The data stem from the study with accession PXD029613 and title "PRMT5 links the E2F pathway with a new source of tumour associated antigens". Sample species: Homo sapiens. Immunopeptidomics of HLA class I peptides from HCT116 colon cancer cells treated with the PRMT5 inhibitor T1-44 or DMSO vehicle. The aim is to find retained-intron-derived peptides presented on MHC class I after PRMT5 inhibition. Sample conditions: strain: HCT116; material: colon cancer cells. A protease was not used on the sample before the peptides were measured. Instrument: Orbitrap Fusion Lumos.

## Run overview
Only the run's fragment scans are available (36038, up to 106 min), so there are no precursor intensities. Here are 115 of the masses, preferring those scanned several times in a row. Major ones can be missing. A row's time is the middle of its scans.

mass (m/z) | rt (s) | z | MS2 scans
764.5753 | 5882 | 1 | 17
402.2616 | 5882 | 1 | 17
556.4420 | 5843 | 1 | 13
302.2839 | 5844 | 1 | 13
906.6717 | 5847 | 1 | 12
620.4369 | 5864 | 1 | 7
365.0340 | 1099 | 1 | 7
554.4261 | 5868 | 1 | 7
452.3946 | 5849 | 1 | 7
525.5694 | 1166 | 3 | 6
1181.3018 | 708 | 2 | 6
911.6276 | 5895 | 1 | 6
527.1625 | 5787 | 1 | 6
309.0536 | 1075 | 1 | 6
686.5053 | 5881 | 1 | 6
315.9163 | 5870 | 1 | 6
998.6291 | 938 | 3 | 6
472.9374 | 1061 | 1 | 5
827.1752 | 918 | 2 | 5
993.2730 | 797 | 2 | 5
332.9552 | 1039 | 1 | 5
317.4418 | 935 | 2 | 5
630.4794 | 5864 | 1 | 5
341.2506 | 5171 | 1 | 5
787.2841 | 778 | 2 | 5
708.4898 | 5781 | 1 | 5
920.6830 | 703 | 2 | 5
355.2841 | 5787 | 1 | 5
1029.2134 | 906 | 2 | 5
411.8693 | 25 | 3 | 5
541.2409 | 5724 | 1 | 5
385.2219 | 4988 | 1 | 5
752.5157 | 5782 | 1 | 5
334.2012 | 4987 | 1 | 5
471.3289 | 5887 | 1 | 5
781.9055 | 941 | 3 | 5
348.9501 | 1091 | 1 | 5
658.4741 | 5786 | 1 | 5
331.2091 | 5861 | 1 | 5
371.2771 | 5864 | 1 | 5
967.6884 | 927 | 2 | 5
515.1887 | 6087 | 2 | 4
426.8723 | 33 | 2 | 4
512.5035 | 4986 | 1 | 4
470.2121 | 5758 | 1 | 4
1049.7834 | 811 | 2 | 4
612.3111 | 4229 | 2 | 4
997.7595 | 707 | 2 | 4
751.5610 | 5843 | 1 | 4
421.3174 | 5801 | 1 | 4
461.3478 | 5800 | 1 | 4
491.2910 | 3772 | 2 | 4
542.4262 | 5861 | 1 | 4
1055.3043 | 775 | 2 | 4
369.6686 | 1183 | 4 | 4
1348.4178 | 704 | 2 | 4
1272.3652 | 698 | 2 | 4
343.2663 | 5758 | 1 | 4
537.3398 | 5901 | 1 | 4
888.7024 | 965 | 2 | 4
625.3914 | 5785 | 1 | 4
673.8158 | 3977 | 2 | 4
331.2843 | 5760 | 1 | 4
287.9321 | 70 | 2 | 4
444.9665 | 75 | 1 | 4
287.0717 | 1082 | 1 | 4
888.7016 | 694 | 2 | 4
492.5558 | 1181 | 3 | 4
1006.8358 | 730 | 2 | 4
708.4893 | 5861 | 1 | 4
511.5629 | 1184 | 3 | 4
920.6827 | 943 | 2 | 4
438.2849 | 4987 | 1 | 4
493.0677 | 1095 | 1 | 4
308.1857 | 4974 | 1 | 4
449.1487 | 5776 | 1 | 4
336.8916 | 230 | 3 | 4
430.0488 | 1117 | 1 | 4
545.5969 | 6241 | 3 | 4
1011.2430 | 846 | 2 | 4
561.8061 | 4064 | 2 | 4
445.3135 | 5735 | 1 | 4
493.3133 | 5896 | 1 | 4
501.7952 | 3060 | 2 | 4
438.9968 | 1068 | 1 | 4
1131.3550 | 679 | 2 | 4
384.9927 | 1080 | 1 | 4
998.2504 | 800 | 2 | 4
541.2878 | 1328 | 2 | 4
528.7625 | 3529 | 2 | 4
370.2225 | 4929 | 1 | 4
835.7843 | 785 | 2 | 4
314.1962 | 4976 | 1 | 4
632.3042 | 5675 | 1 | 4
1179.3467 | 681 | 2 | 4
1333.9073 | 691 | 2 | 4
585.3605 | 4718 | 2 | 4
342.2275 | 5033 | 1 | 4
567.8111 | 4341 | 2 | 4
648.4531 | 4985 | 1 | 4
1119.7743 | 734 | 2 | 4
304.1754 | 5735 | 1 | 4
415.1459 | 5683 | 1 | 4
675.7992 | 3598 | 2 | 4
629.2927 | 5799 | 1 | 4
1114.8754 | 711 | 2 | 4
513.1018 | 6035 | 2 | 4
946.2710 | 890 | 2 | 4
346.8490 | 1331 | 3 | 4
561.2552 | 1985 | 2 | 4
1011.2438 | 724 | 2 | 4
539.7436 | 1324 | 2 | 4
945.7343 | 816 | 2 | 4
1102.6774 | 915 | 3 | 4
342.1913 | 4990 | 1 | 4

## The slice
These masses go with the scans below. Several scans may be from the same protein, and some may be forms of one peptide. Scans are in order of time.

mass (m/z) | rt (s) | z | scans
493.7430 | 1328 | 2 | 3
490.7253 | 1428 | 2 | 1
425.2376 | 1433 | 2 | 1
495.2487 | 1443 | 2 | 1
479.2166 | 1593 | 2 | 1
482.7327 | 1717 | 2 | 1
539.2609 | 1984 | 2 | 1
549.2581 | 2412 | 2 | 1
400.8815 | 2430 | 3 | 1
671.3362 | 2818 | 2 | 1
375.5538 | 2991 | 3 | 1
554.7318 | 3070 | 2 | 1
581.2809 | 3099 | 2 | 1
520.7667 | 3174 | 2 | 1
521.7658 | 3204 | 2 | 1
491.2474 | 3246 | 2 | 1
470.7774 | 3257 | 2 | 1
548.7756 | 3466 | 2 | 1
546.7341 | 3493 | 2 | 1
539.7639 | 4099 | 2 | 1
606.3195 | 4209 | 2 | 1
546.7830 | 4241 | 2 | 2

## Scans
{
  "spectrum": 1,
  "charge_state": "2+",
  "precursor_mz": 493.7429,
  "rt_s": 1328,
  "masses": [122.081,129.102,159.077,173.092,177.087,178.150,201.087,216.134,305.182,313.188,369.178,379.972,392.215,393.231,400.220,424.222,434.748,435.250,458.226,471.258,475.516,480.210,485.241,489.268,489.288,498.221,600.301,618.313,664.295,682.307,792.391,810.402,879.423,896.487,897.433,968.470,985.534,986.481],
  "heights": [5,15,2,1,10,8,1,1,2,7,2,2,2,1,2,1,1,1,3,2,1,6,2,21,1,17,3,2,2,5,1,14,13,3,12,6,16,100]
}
Candidate peptides:
  (pyro)-QEKEPSKSA: 99%
Protein: A-kinase anchor protein 12 (AKAP12, Q02952)
Explained peaks: y2-18 159.077, y2 177.087, y3 305.182, int. PSK 313.188, b3 369.178, y4 392.215, int. PSKS 400.220, y5-18 471.258, b4-18 480.210, y5 489.268, b4 498.221, y6-18 600.301, y6 618.313, b6-18 664.295, b6 682.307, b7-18 792.391, b7 810.402, b8-18 879.423, b8 897.433, precursor 986.481

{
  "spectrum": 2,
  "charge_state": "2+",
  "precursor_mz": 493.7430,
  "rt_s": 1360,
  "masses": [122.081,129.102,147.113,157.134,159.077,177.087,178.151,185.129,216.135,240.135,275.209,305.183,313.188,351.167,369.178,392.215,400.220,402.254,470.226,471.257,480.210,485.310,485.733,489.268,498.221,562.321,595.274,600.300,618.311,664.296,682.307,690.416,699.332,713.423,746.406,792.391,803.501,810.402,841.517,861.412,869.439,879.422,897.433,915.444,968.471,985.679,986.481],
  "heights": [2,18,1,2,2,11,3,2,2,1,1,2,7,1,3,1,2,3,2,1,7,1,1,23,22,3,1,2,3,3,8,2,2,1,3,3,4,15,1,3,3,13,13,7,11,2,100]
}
The same precursor as scan 1. The peaks in common include that scan's b6, b7, b8, y2, y3, y4, y5 and y6.
Candidate peptides:
  (pyro)-QEKEPSKSA: 99%
Protein: A-kinase anchor protein 12 (AKAP12, Q02952)
Explained peaks: y2-18 159.077, y2 177.087, int. SK 216.135, y3 305.183, int. PSK 313.188, b3-18 351.167, b3 369.178, y4 392.215, int. PSKS 400.220, a4 470.226, y5-18 471.257, b4-18 480.210, y5 489.268, b4 498.221, b5 595.274, y6-18 600.300, y6 618.311, b6-18 664.296, b6 682.307, y7 746.406, b7-18 792.391, b7 810.402, a8 869.439, b8-18 879.422, b8 897.433, precursor 986.481

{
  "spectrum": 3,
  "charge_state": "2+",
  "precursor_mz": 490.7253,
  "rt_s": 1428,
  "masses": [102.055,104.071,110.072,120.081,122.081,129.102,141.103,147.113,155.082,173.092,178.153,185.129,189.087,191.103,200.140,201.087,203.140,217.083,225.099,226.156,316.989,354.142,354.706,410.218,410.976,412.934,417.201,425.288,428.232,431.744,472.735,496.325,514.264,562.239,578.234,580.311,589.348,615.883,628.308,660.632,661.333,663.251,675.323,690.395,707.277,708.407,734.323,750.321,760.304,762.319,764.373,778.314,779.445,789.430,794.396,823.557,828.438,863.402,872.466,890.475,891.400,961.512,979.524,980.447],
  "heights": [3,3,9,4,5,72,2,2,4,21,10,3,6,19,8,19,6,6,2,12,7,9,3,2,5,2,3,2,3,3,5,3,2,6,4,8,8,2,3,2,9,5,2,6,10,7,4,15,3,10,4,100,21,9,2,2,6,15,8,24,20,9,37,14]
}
Candidate peptides:
  SESHHEALA: 99%
Protein: Synaptotagmin-1 (SYT1, P21579)
Explained peaks: imm. E 102.055, imm. H 110.072, y2-18 185.129, a2 189.087, y2 203.140, b2 217.083, b6^2+ 354.142, b5 578.234, b6 707.277, a7 750.321, b7-18 760.304, y7 764.373, b7 778.314, a8 863.402, b8 891.400, precursor 980.447

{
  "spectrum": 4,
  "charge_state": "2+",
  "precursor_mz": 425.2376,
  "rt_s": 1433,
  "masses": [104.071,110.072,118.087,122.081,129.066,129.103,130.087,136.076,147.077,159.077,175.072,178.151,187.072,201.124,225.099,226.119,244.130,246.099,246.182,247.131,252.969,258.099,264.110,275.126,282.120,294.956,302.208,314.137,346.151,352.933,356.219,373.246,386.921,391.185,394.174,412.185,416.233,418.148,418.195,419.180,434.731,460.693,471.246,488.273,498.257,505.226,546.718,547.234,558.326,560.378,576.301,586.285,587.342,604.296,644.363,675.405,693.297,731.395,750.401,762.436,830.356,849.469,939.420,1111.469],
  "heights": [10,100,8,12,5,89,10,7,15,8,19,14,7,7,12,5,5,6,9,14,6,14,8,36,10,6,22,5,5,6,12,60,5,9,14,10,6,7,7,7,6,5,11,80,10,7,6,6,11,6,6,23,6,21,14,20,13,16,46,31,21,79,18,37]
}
Candidate peptides:
  SSDKSVKV: 90%
  SSKDSVVK: 10%
Different peptides fit this precursor.
Protein: Superkiller complex protein 8 (SKIC8, Q9GZS3)
Explained peaks, taking the likeliest candidate: y1 118.087, a2 147.077, b2 175.072, y2 246.182, precursor-18^2+ 416.233, b4 418.195, b5 505.226, y5 560.378, a6 576.301, b6-18 586.285, b6 604.296, y6 675.405, y7 762.436, precursor 849.469

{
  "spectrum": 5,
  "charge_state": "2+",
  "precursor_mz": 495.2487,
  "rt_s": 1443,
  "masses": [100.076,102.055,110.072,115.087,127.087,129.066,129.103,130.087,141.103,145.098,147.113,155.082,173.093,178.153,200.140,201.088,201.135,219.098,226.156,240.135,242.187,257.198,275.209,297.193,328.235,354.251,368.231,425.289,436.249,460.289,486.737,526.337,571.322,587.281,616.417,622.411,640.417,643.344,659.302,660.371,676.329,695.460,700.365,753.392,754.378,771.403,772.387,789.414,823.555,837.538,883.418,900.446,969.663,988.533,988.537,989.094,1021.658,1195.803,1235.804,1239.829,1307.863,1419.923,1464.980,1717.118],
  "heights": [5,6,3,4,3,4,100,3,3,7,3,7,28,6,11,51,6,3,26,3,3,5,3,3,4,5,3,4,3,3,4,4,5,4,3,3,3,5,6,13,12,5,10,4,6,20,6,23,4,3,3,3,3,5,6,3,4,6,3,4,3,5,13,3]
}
Candidate peptides:
  AEIKNSQEA: 99%
Protein: Glomulin (GLMN, Q92990)
Explained peaks: imm. E 102.055, a2 173.093, b2 201.088, y2 219.098, precursor-17^2+ 486.737, b6 643.344, y6-17 659.302, y6 676.329, b7-18 753.392, b7-17 754.378, b7 771.403, y7-17 772.387, y7 789.414, b8-17 883.418, b8 900.446

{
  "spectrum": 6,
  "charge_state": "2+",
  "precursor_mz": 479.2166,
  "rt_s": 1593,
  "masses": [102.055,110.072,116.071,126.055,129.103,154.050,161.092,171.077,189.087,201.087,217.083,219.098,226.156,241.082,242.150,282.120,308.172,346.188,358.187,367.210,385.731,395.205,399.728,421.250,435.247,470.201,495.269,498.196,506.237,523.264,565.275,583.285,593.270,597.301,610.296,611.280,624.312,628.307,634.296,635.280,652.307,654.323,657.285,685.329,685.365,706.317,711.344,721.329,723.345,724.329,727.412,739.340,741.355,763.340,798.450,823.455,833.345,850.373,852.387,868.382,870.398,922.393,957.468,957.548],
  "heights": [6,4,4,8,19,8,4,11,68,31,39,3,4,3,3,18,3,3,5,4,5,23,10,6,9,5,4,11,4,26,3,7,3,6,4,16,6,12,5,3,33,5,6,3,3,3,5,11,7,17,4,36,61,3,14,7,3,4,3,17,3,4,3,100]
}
Candidate peptides:
  SESGHLQEA: 99%
Protein: DNA excision repair protein ERCC-6 (ERCC6, Q03468)
Explained peaks: imm. E 102.055, imm. H 110.072, a2 189.087, y2-18 201.087, b2 217.083, y2 219.098, int. LQ 242.150, int. SGH 282.120, int. GHL 308.172, int. SGHL 395.205, a5 470.201, b5 498.196, a6 583.285, b6-18 593.270, y5 597.301, b6 611.280, y6 654.323, a7 711.344, b7-18 721.329, y7-18 723.345, y7-17 724.329, b7 739.340, y7 741.355, b8-18 850.373, y8-18 852.387, b8 868.382, y8 870.398

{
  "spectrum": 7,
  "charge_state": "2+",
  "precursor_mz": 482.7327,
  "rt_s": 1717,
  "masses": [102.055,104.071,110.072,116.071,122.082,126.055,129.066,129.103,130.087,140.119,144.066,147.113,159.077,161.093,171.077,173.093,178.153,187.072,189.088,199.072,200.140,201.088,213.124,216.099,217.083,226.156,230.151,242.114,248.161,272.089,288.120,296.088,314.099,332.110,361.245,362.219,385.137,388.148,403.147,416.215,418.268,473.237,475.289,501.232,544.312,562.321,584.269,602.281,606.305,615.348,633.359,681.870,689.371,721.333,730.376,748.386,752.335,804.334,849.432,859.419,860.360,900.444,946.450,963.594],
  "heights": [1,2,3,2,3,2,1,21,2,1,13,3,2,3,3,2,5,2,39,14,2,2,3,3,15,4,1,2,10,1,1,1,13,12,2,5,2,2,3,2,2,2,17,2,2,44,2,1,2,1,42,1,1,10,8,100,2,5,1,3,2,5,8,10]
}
Candidate peptides:
  DTDASGGLTK: 99%
Protein: A-kinase anchor protein 12 (AKAP12, Q02952)
Explained peaks: y1-18 129.103, y1-17 130.087, y1 147.113, int. AS 159.077, int. DA 187.072, a2 189.088, b2-18 199.072, int. ASG 216.099, b2 217.083, y2-18 230.151, y2 248.161, int. TDA 288.120, b3-18 314.099, b3 332.110, y3 361.245, b4-18 385.137, b4 403.147, y9-18^2+ 416.215, y4 418.268, y5 475.289, y6-18 544.312, y6 562.321, y7-18 615.348, y7 633.359, y8-18 730.376, y8 748.386, y9 849.432

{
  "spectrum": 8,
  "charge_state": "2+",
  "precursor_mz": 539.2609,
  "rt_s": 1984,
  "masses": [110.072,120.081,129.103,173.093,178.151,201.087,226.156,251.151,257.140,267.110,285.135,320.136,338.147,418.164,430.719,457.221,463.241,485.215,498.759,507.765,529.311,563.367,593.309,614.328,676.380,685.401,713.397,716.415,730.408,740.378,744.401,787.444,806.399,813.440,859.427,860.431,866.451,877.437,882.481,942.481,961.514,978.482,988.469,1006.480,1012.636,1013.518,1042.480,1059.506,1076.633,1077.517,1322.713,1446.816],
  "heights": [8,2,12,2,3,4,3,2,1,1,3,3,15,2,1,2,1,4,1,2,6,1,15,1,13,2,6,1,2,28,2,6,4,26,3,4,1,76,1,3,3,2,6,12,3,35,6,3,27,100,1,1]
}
Candidate peptides:
  AEHFSM(ox)IRA: 99%
Protein: RNA-binding protein MEX3A (MEX3A, A1L020) (or a close relative)
Explained peaks: imm. H 110.072, imm. F 120.081, a2 173.093, b2 201.087, b3-18 320.136, b3 338.147, a4 457.221, b4 485.215, y5-64 529.311, y5 593.309, y6-64 676.380, y6 740.378, y7-64 813.440, y7-18 859.427, y7 877.437, y8-64 942.481, b8 988.469, y8 1006.480, precursor 1077.517

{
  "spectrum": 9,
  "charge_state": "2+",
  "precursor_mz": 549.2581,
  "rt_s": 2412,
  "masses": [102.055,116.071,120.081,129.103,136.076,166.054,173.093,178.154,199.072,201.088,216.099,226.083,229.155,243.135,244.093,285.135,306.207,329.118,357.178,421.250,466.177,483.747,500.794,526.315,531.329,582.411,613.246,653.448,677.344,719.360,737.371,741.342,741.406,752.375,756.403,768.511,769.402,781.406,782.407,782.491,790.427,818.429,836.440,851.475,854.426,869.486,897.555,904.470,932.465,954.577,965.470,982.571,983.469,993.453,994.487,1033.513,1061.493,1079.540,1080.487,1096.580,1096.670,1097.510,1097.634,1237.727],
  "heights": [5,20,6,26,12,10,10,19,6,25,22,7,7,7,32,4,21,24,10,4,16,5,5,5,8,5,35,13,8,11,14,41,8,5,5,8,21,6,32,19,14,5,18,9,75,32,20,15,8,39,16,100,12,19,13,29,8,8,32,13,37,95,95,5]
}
Candidate peptides:
  NELKFHYM(ox): 99%
Protein: Trafficking protein particle complex subunit 2-like protein (TRAPPC2L, Q9UL33)
Explained peaks: imm. E 102.055, imm. F 120.081, imm. Y 136.076, y1 166.054, a2 216.099, b2-18 226.083, b2 244.093, y2 329.118, b3 357.178, y3 466.177, int. LKFH 526.315, y4 613.246, y5-64 677.344, y5 741.342, a6 741.406, b6-17 752.375, b6 769.402, y6-64 790.427, y6 854.426, a7 904.470, b7 932.465, y7 983.469, precursor 1097.510

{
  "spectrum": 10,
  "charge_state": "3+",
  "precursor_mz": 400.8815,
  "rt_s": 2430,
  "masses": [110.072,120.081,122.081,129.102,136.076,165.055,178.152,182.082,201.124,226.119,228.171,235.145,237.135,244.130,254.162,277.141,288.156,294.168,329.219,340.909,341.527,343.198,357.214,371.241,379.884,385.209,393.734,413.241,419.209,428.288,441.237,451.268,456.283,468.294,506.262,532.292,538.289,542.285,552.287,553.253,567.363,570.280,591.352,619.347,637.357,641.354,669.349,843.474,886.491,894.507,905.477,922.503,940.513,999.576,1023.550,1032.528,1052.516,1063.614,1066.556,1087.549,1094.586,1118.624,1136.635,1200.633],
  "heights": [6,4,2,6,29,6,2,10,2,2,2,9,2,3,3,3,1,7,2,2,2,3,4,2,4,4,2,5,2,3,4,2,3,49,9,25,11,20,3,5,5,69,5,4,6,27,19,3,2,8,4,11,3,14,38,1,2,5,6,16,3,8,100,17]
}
Candidate peptides:
  HRFEVPRM(ox)L: 99%
Protein: Intraflagellar transport protein 140 homolog (IFT140, Q96RY7)
Explained peaks: imm. H 110.072, imm. F 120.081, b2-17 277.141, b2 294.168, y3-64 371.241, a3 413.241, b3 441.237, y4-64 468.294, y4 532.292, a4 542.285, b4-17 553.253, y5-64 567.363, b4 570.280, a5 641.354, b5 669.349, y7-64 843.474, a7 894.507, b7-17 905.477, b7 922.503, y8-64 999.576, b8-17 1052.516, precursor 1200.633

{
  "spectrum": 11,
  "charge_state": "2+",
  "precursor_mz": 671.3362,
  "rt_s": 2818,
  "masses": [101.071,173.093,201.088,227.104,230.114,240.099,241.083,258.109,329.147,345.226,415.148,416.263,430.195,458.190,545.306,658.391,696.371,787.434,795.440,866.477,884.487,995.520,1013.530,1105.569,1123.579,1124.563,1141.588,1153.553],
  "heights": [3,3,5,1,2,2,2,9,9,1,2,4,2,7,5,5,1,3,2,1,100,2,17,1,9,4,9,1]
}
Candidate peptides:
  AEQEPELEARVA: 99%
Protein: Intraflagellar transport protein 140 homolog (IFT140, Q96RY7)
Explained peaks: imm. Q 101.071, a2 173.093, b2 201.088, int. EP 227.104, int. EQ-28 230.114, int. EQ-18 240.099, int. EQ 258.109, b3 329.147, y3 345.226, y4 416.263, a4 430.195, b4 458.190, y5 545.306, y6 658.391, int. PELEAR 696.371, y7 787.434, y8-18 866.477, y8 884.487, y9-18 995.520, y9 1013.530, y10-18 1123.579, y10-17 1124.563, y10 1141.588, b10 1153.553

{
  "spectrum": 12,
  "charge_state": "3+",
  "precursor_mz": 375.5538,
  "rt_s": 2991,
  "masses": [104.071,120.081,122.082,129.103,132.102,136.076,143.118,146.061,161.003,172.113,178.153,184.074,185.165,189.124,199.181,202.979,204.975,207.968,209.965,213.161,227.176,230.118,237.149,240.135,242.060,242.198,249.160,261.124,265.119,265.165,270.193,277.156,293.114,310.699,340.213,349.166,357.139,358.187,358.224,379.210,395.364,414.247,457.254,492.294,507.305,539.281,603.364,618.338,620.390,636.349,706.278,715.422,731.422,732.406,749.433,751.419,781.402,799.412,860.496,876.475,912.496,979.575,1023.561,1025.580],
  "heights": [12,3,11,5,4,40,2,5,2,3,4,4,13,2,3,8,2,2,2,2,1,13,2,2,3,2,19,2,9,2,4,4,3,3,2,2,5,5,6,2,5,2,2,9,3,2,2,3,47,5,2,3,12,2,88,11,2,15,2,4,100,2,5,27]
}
Candidate peptides:
  VLYEKRFGL: 99%
Protein: 1,25-dihydroxyvitamin D(3) 24-hydroxylase, mitochondrial (CYP24A1, Q07973)
Explained peaks: imm. F 120.081, y1 132.102, imm. Y 136.076, a2 185.165, y2 189.124, b2 213.161, int. LY-28 249.160, int. YE-28 265.119, int. LY 277.156, int. YE 293.114, y5^2+ 310.699, int. EKR 414.247, y4 492.294, y5-17 603.364, y5 620.390, y6-18 731.422, y6-17 732.406, y6 749.433, y7 912.496, y8 1025.580

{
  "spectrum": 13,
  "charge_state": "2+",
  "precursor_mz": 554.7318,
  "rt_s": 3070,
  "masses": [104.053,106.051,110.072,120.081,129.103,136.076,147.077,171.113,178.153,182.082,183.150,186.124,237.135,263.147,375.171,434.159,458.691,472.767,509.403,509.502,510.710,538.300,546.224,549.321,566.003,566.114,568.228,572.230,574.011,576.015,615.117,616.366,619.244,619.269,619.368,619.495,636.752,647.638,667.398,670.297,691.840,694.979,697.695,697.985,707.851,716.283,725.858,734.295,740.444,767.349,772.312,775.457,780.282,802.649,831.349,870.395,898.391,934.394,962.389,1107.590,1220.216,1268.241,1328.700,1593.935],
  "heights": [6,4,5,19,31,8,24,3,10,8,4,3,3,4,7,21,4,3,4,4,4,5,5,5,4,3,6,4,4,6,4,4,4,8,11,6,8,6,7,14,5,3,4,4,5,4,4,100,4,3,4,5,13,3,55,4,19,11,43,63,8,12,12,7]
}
Candidate peptides:
  RM(ox)WEDPMGA: 98%
Protein: A-kinase anchor protein 8-like (AKAP8L, Q9ULX6)
Explained peaks: imm. M 104.053, y2 147.077, y4 375.171, precursor-17^2+ 546.224, y6 619.244, b4 619.269, b5-64 670.297, b5-18 716.283, b5 734.295, b6-64 767.349, b6 831.349, b7-64 898.391, a7 934.394, b7 962.389

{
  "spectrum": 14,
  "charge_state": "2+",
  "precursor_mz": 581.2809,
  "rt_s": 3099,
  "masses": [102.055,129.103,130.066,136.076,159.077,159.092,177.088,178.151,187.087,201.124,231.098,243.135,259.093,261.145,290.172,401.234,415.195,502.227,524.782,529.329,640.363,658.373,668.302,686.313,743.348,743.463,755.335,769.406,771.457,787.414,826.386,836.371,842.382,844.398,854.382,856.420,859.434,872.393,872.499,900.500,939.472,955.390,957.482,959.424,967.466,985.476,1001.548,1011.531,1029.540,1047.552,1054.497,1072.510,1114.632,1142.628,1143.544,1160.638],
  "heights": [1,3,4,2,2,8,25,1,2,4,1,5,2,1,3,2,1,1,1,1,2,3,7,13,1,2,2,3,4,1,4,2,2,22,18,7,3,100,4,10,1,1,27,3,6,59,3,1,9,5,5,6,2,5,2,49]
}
Candidate peptides:
  EERSPSWISA: 99%
Protein: A-kinase anchor protein 12 (AKAP12, Q02952)
Explained peaks: a1 102.055, y2-18 159.077, imm. W 159.092, y2 177.088, int. IS 201.124, a2 231.098, b2 259.093, y3 290.172, b3 415.195, b4 502.227, b6-18 668.302, b6 686.313, a7 844.398, b7-18 854.382, b7 872.393, a8 957.482, b8-18 967.466, b8 985.476, b9-18 1054.497, b9 1072.510

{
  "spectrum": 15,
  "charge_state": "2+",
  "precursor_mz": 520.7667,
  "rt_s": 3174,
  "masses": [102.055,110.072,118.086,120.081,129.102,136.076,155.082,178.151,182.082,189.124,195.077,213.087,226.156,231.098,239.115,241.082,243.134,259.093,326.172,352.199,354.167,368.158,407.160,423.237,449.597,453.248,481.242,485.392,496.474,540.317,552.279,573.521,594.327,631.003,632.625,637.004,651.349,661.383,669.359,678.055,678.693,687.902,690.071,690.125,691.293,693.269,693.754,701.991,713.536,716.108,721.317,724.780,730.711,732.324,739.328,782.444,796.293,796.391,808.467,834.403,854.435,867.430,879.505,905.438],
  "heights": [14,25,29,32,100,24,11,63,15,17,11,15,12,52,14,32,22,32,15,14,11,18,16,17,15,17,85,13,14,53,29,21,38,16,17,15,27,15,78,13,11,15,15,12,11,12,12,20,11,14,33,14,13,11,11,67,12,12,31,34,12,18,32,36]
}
Candidate peptides:
  EEIETHIAV: 99%
Protein: RNA-binding protein MEX3A (MEX3A, A1L020)
Explained peaks: a1 102.055, imm. H 110.072, y1 118.086, y2 189.124, a2 231.098, b2-18 241.082, b2 259.093, int. THI 352.199, b3-18 354.167, int. ETH 368.158, int. THIA 423.237, int. IETH 481.242, y5 540.317, y6-18 651.349, y6 669.359, b6-18 721.317, b6 739.328, y7 782.444, b7-18 834.403, b8-18 905.438

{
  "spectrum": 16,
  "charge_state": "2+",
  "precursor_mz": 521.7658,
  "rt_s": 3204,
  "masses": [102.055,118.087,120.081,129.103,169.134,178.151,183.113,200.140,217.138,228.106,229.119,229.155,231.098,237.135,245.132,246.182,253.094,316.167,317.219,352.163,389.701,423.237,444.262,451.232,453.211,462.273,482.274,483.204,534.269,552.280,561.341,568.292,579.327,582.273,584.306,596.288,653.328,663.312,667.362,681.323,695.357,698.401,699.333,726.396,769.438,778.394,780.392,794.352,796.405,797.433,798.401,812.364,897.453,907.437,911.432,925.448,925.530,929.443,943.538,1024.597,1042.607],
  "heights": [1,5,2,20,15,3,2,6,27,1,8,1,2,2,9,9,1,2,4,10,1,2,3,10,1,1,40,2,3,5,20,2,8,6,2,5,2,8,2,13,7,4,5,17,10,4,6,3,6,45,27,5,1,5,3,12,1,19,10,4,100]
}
Candidate peptides:
  LMVDHVTEV: 99%
Protein: Steroid receptor RNA activator 1 (SRA1, Q9HD15)
Explained peaks: imm. E 102.055, y1 118.087, a2 217.138, y2-18 229.119, b2 245.132, int. VDH 352.163, b7-18^2+ 389.701, int. VDHV 451.232, int. DHVT 453.211, int. MVDH 483.204, a5 568.292, y5 584.306, b5 596.288, a6 667.362, y6-18 681.323, b6 695.357, y6 699.333, b7-18 778.394, y7-18 780.392, b7 796.405, y7 798.401, a8 897.453, b8-18 907.437, y8-18 911.432, b8 925.448, y8 929.443
Probable co-eluting peptide: RLPDPFAKV [z=2] - y2 246.182, y3 317.219, b4 482.274, y5 561.341, b5 579.327, b6 726.396, b7 797.433, b8 925.530

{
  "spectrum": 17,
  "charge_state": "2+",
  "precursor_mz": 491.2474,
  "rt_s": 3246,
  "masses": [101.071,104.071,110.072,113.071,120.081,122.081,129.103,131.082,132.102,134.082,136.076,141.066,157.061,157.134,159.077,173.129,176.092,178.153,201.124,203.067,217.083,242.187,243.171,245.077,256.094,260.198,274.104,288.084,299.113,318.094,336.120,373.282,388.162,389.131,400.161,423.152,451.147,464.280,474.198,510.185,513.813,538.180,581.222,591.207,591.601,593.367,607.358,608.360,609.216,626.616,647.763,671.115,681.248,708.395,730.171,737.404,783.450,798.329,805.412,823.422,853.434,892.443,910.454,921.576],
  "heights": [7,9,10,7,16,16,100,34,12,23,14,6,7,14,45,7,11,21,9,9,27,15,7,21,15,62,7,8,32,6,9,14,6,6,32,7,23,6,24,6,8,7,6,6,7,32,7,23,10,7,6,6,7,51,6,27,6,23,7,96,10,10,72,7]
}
Candidate peptides:
  ASDDGYIKI: 99%
Protein: Superkiller complex protein 8 (SKIC8, Q9GZS3)
Explained peaks: a2 131.082, y1 132.102, imm. Y 136.076, b2-18 141.066, b2 159.077, int. SD 203.067, y2-18 242.187, y2-17 243.171, b3-18 256.094, y2 260.198, b3 274.104, int. DDG 288.084, int. SDD 318.094, int. DGY 336.120, y3 373.282, b4 389.131, int. DDGY 451.147, a6 581.222, b6-18 591.207, y5 593.367, b6 609.216, y6 708.395, y7-18 805.412, y7 823.422, y8-18 892.443, y8 910.454

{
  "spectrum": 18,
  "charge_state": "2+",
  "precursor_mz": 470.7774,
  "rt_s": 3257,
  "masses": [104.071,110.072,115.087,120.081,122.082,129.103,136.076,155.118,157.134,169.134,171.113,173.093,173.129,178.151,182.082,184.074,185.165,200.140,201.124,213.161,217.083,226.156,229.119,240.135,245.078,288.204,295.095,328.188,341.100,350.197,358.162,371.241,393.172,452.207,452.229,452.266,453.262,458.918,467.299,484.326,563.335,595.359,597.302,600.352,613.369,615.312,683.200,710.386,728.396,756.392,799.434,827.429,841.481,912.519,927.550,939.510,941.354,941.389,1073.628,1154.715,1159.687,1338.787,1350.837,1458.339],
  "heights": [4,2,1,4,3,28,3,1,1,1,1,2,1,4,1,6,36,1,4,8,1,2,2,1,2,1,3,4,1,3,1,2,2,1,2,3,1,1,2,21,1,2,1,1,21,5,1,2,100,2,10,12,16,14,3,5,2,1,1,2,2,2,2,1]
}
Candidate peptides: no peptide assigned

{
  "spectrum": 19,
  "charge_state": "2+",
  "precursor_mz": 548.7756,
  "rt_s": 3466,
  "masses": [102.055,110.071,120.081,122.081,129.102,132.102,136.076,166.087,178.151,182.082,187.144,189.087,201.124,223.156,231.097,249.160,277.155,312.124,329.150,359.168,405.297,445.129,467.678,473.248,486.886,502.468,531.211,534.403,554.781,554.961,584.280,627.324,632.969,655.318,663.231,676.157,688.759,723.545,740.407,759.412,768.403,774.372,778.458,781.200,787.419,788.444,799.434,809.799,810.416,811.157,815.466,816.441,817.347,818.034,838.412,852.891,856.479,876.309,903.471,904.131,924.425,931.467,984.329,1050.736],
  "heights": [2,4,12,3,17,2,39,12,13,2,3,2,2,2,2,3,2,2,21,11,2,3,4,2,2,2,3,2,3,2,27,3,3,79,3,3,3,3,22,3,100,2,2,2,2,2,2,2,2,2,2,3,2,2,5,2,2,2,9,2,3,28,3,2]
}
Candidate peptides:
  RSDPQALYF: 90%
Protein: Proprotein convertase subtilisin/kexin type 6 (PCSK6, P29122)
Explained peaks: imm. F 120.081, imm. Y 136.076, y1 166.087, int. LY-28 249.160, int. LY 277.155, y2 329.150, b3 359.168, b5 584.280, a6 627.324, b6 655.318, a7 740.407, b7 768.403, a8 903.471, b8 931.467

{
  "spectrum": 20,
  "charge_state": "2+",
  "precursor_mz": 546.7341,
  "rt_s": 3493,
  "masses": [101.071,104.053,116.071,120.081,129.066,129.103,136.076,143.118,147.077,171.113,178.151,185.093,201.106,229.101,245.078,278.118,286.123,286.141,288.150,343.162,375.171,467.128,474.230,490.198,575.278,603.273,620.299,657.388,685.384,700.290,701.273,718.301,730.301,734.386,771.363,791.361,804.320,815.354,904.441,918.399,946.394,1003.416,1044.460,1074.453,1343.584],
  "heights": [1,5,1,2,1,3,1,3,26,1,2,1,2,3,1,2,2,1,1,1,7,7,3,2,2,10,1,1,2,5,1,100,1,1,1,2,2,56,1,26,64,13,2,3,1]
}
Relative to scan 13, the neutral mass is about 16.00 Da lighter. Shared peaks include scan 13's y2 and y4. Moved by the same mass: that scan's b4 to 603.273, b5 to 718.301, b6 to 815.354, b7 to 946.394.
Candidate peptides:
  RMWEDPMGA: 99%
Protein: A-kinase anchor protein 8-like (AKAP8L, Q9ULX6)
Explained peaks: imm. M 104.053, y2-18 129.066, y2 147.077, int. PM-28 201.106, int. PM 229.101, int. ED 245.078, y3 278.118, int. PMG 286.123, b2 288.150, y4 375.171, b3 474.230, y5 490.198, a4 575.278, b4 603.273, b5-18 700.290, b5-17 701.273, b5 718.301, b6 815.354, a7 918.399, b7 946.394, b8 1003.416

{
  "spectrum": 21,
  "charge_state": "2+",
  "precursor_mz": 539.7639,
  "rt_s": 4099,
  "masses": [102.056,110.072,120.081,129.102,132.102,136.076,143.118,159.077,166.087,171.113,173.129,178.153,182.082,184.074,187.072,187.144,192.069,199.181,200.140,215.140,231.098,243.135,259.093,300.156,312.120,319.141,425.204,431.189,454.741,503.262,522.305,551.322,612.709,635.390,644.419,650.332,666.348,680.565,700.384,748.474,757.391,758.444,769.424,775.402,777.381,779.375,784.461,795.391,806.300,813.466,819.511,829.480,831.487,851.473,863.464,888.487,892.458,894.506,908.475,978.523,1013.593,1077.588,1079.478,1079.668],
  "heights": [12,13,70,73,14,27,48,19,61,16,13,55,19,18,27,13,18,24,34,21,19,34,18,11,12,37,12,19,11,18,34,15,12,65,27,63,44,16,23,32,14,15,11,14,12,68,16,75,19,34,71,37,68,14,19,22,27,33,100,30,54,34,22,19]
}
Candidate peptides:
  GEIEFAIHY: 99%
Protein: Synaptotagmin-like protein 3 (SYTL3, Q4VX76)
Explained peaks: imm. E 102.056, imm. H 110.072, imm. F 120.081, imm. Y 136.076, a2 159.077, y1 182.082, b2 187.072, b3 300.156, y2 319.141, y4 503.262, y5 650.332, y6 779.375, y7 892.458

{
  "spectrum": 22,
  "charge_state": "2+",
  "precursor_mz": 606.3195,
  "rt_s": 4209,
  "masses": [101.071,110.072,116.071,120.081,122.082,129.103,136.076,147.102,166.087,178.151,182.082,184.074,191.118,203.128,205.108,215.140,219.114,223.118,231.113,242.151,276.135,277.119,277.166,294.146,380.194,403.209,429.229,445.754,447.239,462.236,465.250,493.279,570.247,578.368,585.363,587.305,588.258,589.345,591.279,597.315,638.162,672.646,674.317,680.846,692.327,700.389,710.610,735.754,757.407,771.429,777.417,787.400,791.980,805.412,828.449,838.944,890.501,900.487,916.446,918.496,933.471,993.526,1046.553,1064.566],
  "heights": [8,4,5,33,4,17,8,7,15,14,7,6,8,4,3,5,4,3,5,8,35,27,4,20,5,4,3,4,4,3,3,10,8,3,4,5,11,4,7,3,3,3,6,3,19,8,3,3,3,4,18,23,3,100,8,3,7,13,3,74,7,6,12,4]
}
Candidate peptides:
  FADKETLIQF: 99%
Protein: E3 ubiquitin-protein ligase UBR4 (UBR4, Q5T4S7)
Explained peaks: imm. Q 101.071, imm. F 120.081, y1 166.087, a2 191.118, int. TL 215.140, b2 219.114, int. IQ 242.151, y2-18 276.135, y2-17 277.119, y2 294.146, b7^2+ 403.209, b4 462.236, b5 591.279, precursor-18^2+ 597.315, b6-18 674.317, b6 692.327, a7 777.417, b7-18 787.400, b7 805.412, a8 890.501, b8-18 900.487, b8 918.496, y8 993.526, b9 1046.553, y9 1064.566

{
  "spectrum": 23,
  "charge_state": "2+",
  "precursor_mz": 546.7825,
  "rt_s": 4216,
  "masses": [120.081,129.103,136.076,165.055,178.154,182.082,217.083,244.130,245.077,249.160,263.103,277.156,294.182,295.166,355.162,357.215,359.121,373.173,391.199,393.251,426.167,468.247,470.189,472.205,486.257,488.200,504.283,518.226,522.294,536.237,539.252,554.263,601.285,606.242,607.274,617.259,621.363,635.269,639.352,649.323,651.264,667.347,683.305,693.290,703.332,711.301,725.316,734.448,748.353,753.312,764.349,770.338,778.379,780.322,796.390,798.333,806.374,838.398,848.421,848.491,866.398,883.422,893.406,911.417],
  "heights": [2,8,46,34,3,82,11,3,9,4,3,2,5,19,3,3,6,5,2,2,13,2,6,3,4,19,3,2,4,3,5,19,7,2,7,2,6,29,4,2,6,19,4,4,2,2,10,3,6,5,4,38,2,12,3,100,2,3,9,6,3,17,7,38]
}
Candidate peptides:
  DENLVEVKF: 90%
Protein: Puromycin-sensitive aminopeptidase (NPEPPS, P55786) (or a close relative)
Explained peaks: imm. F 120.081, a2 217.083, b2 245.077, y2-17 277.156, y2 294.182, b3 359.121, y3 393.251, b4 472.205, y4-18 504.283, y4 522.294, y5 621.363, y6 734.448, y7 848.491

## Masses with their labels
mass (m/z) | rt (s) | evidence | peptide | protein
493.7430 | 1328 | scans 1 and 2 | (pyro)-QEKEPSKSA | AKAP12
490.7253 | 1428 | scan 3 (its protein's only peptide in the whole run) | SESHHEALA | SYT1 (rests on one peptide)
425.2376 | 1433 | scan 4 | SSDKSVKV | SKIC8
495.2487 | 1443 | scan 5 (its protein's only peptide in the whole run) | AEIKNSQEA | GLMN (rests on one peptide)
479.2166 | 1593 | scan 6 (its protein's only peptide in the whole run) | SESGHLQEA | ERCC6 (rests on one peptide)
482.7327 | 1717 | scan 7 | DTDASGGLTK | AKAP12
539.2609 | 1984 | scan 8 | AEHFSM(ox)IRA | MEX3A (or a close relative)
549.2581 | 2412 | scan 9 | NELKFHYM(ox) | TRAPPC2L
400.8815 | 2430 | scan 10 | HRFEVPRM(ox)L | IFT140
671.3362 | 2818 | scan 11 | AEQEPELEARVA | IFT140
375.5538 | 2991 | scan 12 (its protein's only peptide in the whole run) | VLYEKRFGL | CYP24A1 (rests on one peptide)
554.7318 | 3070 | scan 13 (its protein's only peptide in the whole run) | RM(ox)WEDPMGA | AKAP8L (rests on one peptide)
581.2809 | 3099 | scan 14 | EERSPSWISA | AKAP12
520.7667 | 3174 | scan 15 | EEIETHIAV | MEX3A
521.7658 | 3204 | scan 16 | LMVDHVTEV | SRA1
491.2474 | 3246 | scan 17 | ASDDGYIKI | SKIC8
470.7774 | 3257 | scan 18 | not assigned | -
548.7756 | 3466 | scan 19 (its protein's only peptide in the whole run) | RSDPQALYF | PCSK6 (rests on one peptide)
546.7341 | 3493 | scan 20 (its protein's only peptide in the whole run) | RMWEDPMGA | AKAP8L (rests on one peptide)
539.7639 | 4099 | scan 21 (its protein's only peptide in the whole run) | GEIEFAIHY | SYTL3 (rests on one peptide)
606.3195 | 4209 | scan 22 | FADKETLIQF | UBR4
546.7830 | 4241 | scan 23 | DENLVEVKF | NPEPPS (or a close relative)

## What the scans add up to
- Scans 1, 2, 7 and 14: 3 peptides of A-kinase anchor protein 12 (AKAP12, Q02952). These scans cover residues 273-281, 907-916 and 1716-1725 of its 1782 residues.
- Scans 4 and 17: 2 peptides of Superkiller complex protein 8 (SKIC8, Q9GZS3). These scans cover residues 208-216 and 251-258 of its 305 residues.
- Scans 8 and 15: 2 peptides of RNA-binding protein MEX3A (MEX3A, A1L020). These scans cover residues 197-205 and 282-290 of its 520 residues. 1 of the peptides could also come from a close relative.
- Scans 10 and 11: 2 peptides of Intraflagellar transport protein 140 homolog (IFT140, Q96RY7). These scans cover residues 839-850 and 930-938 of its 1462 residues.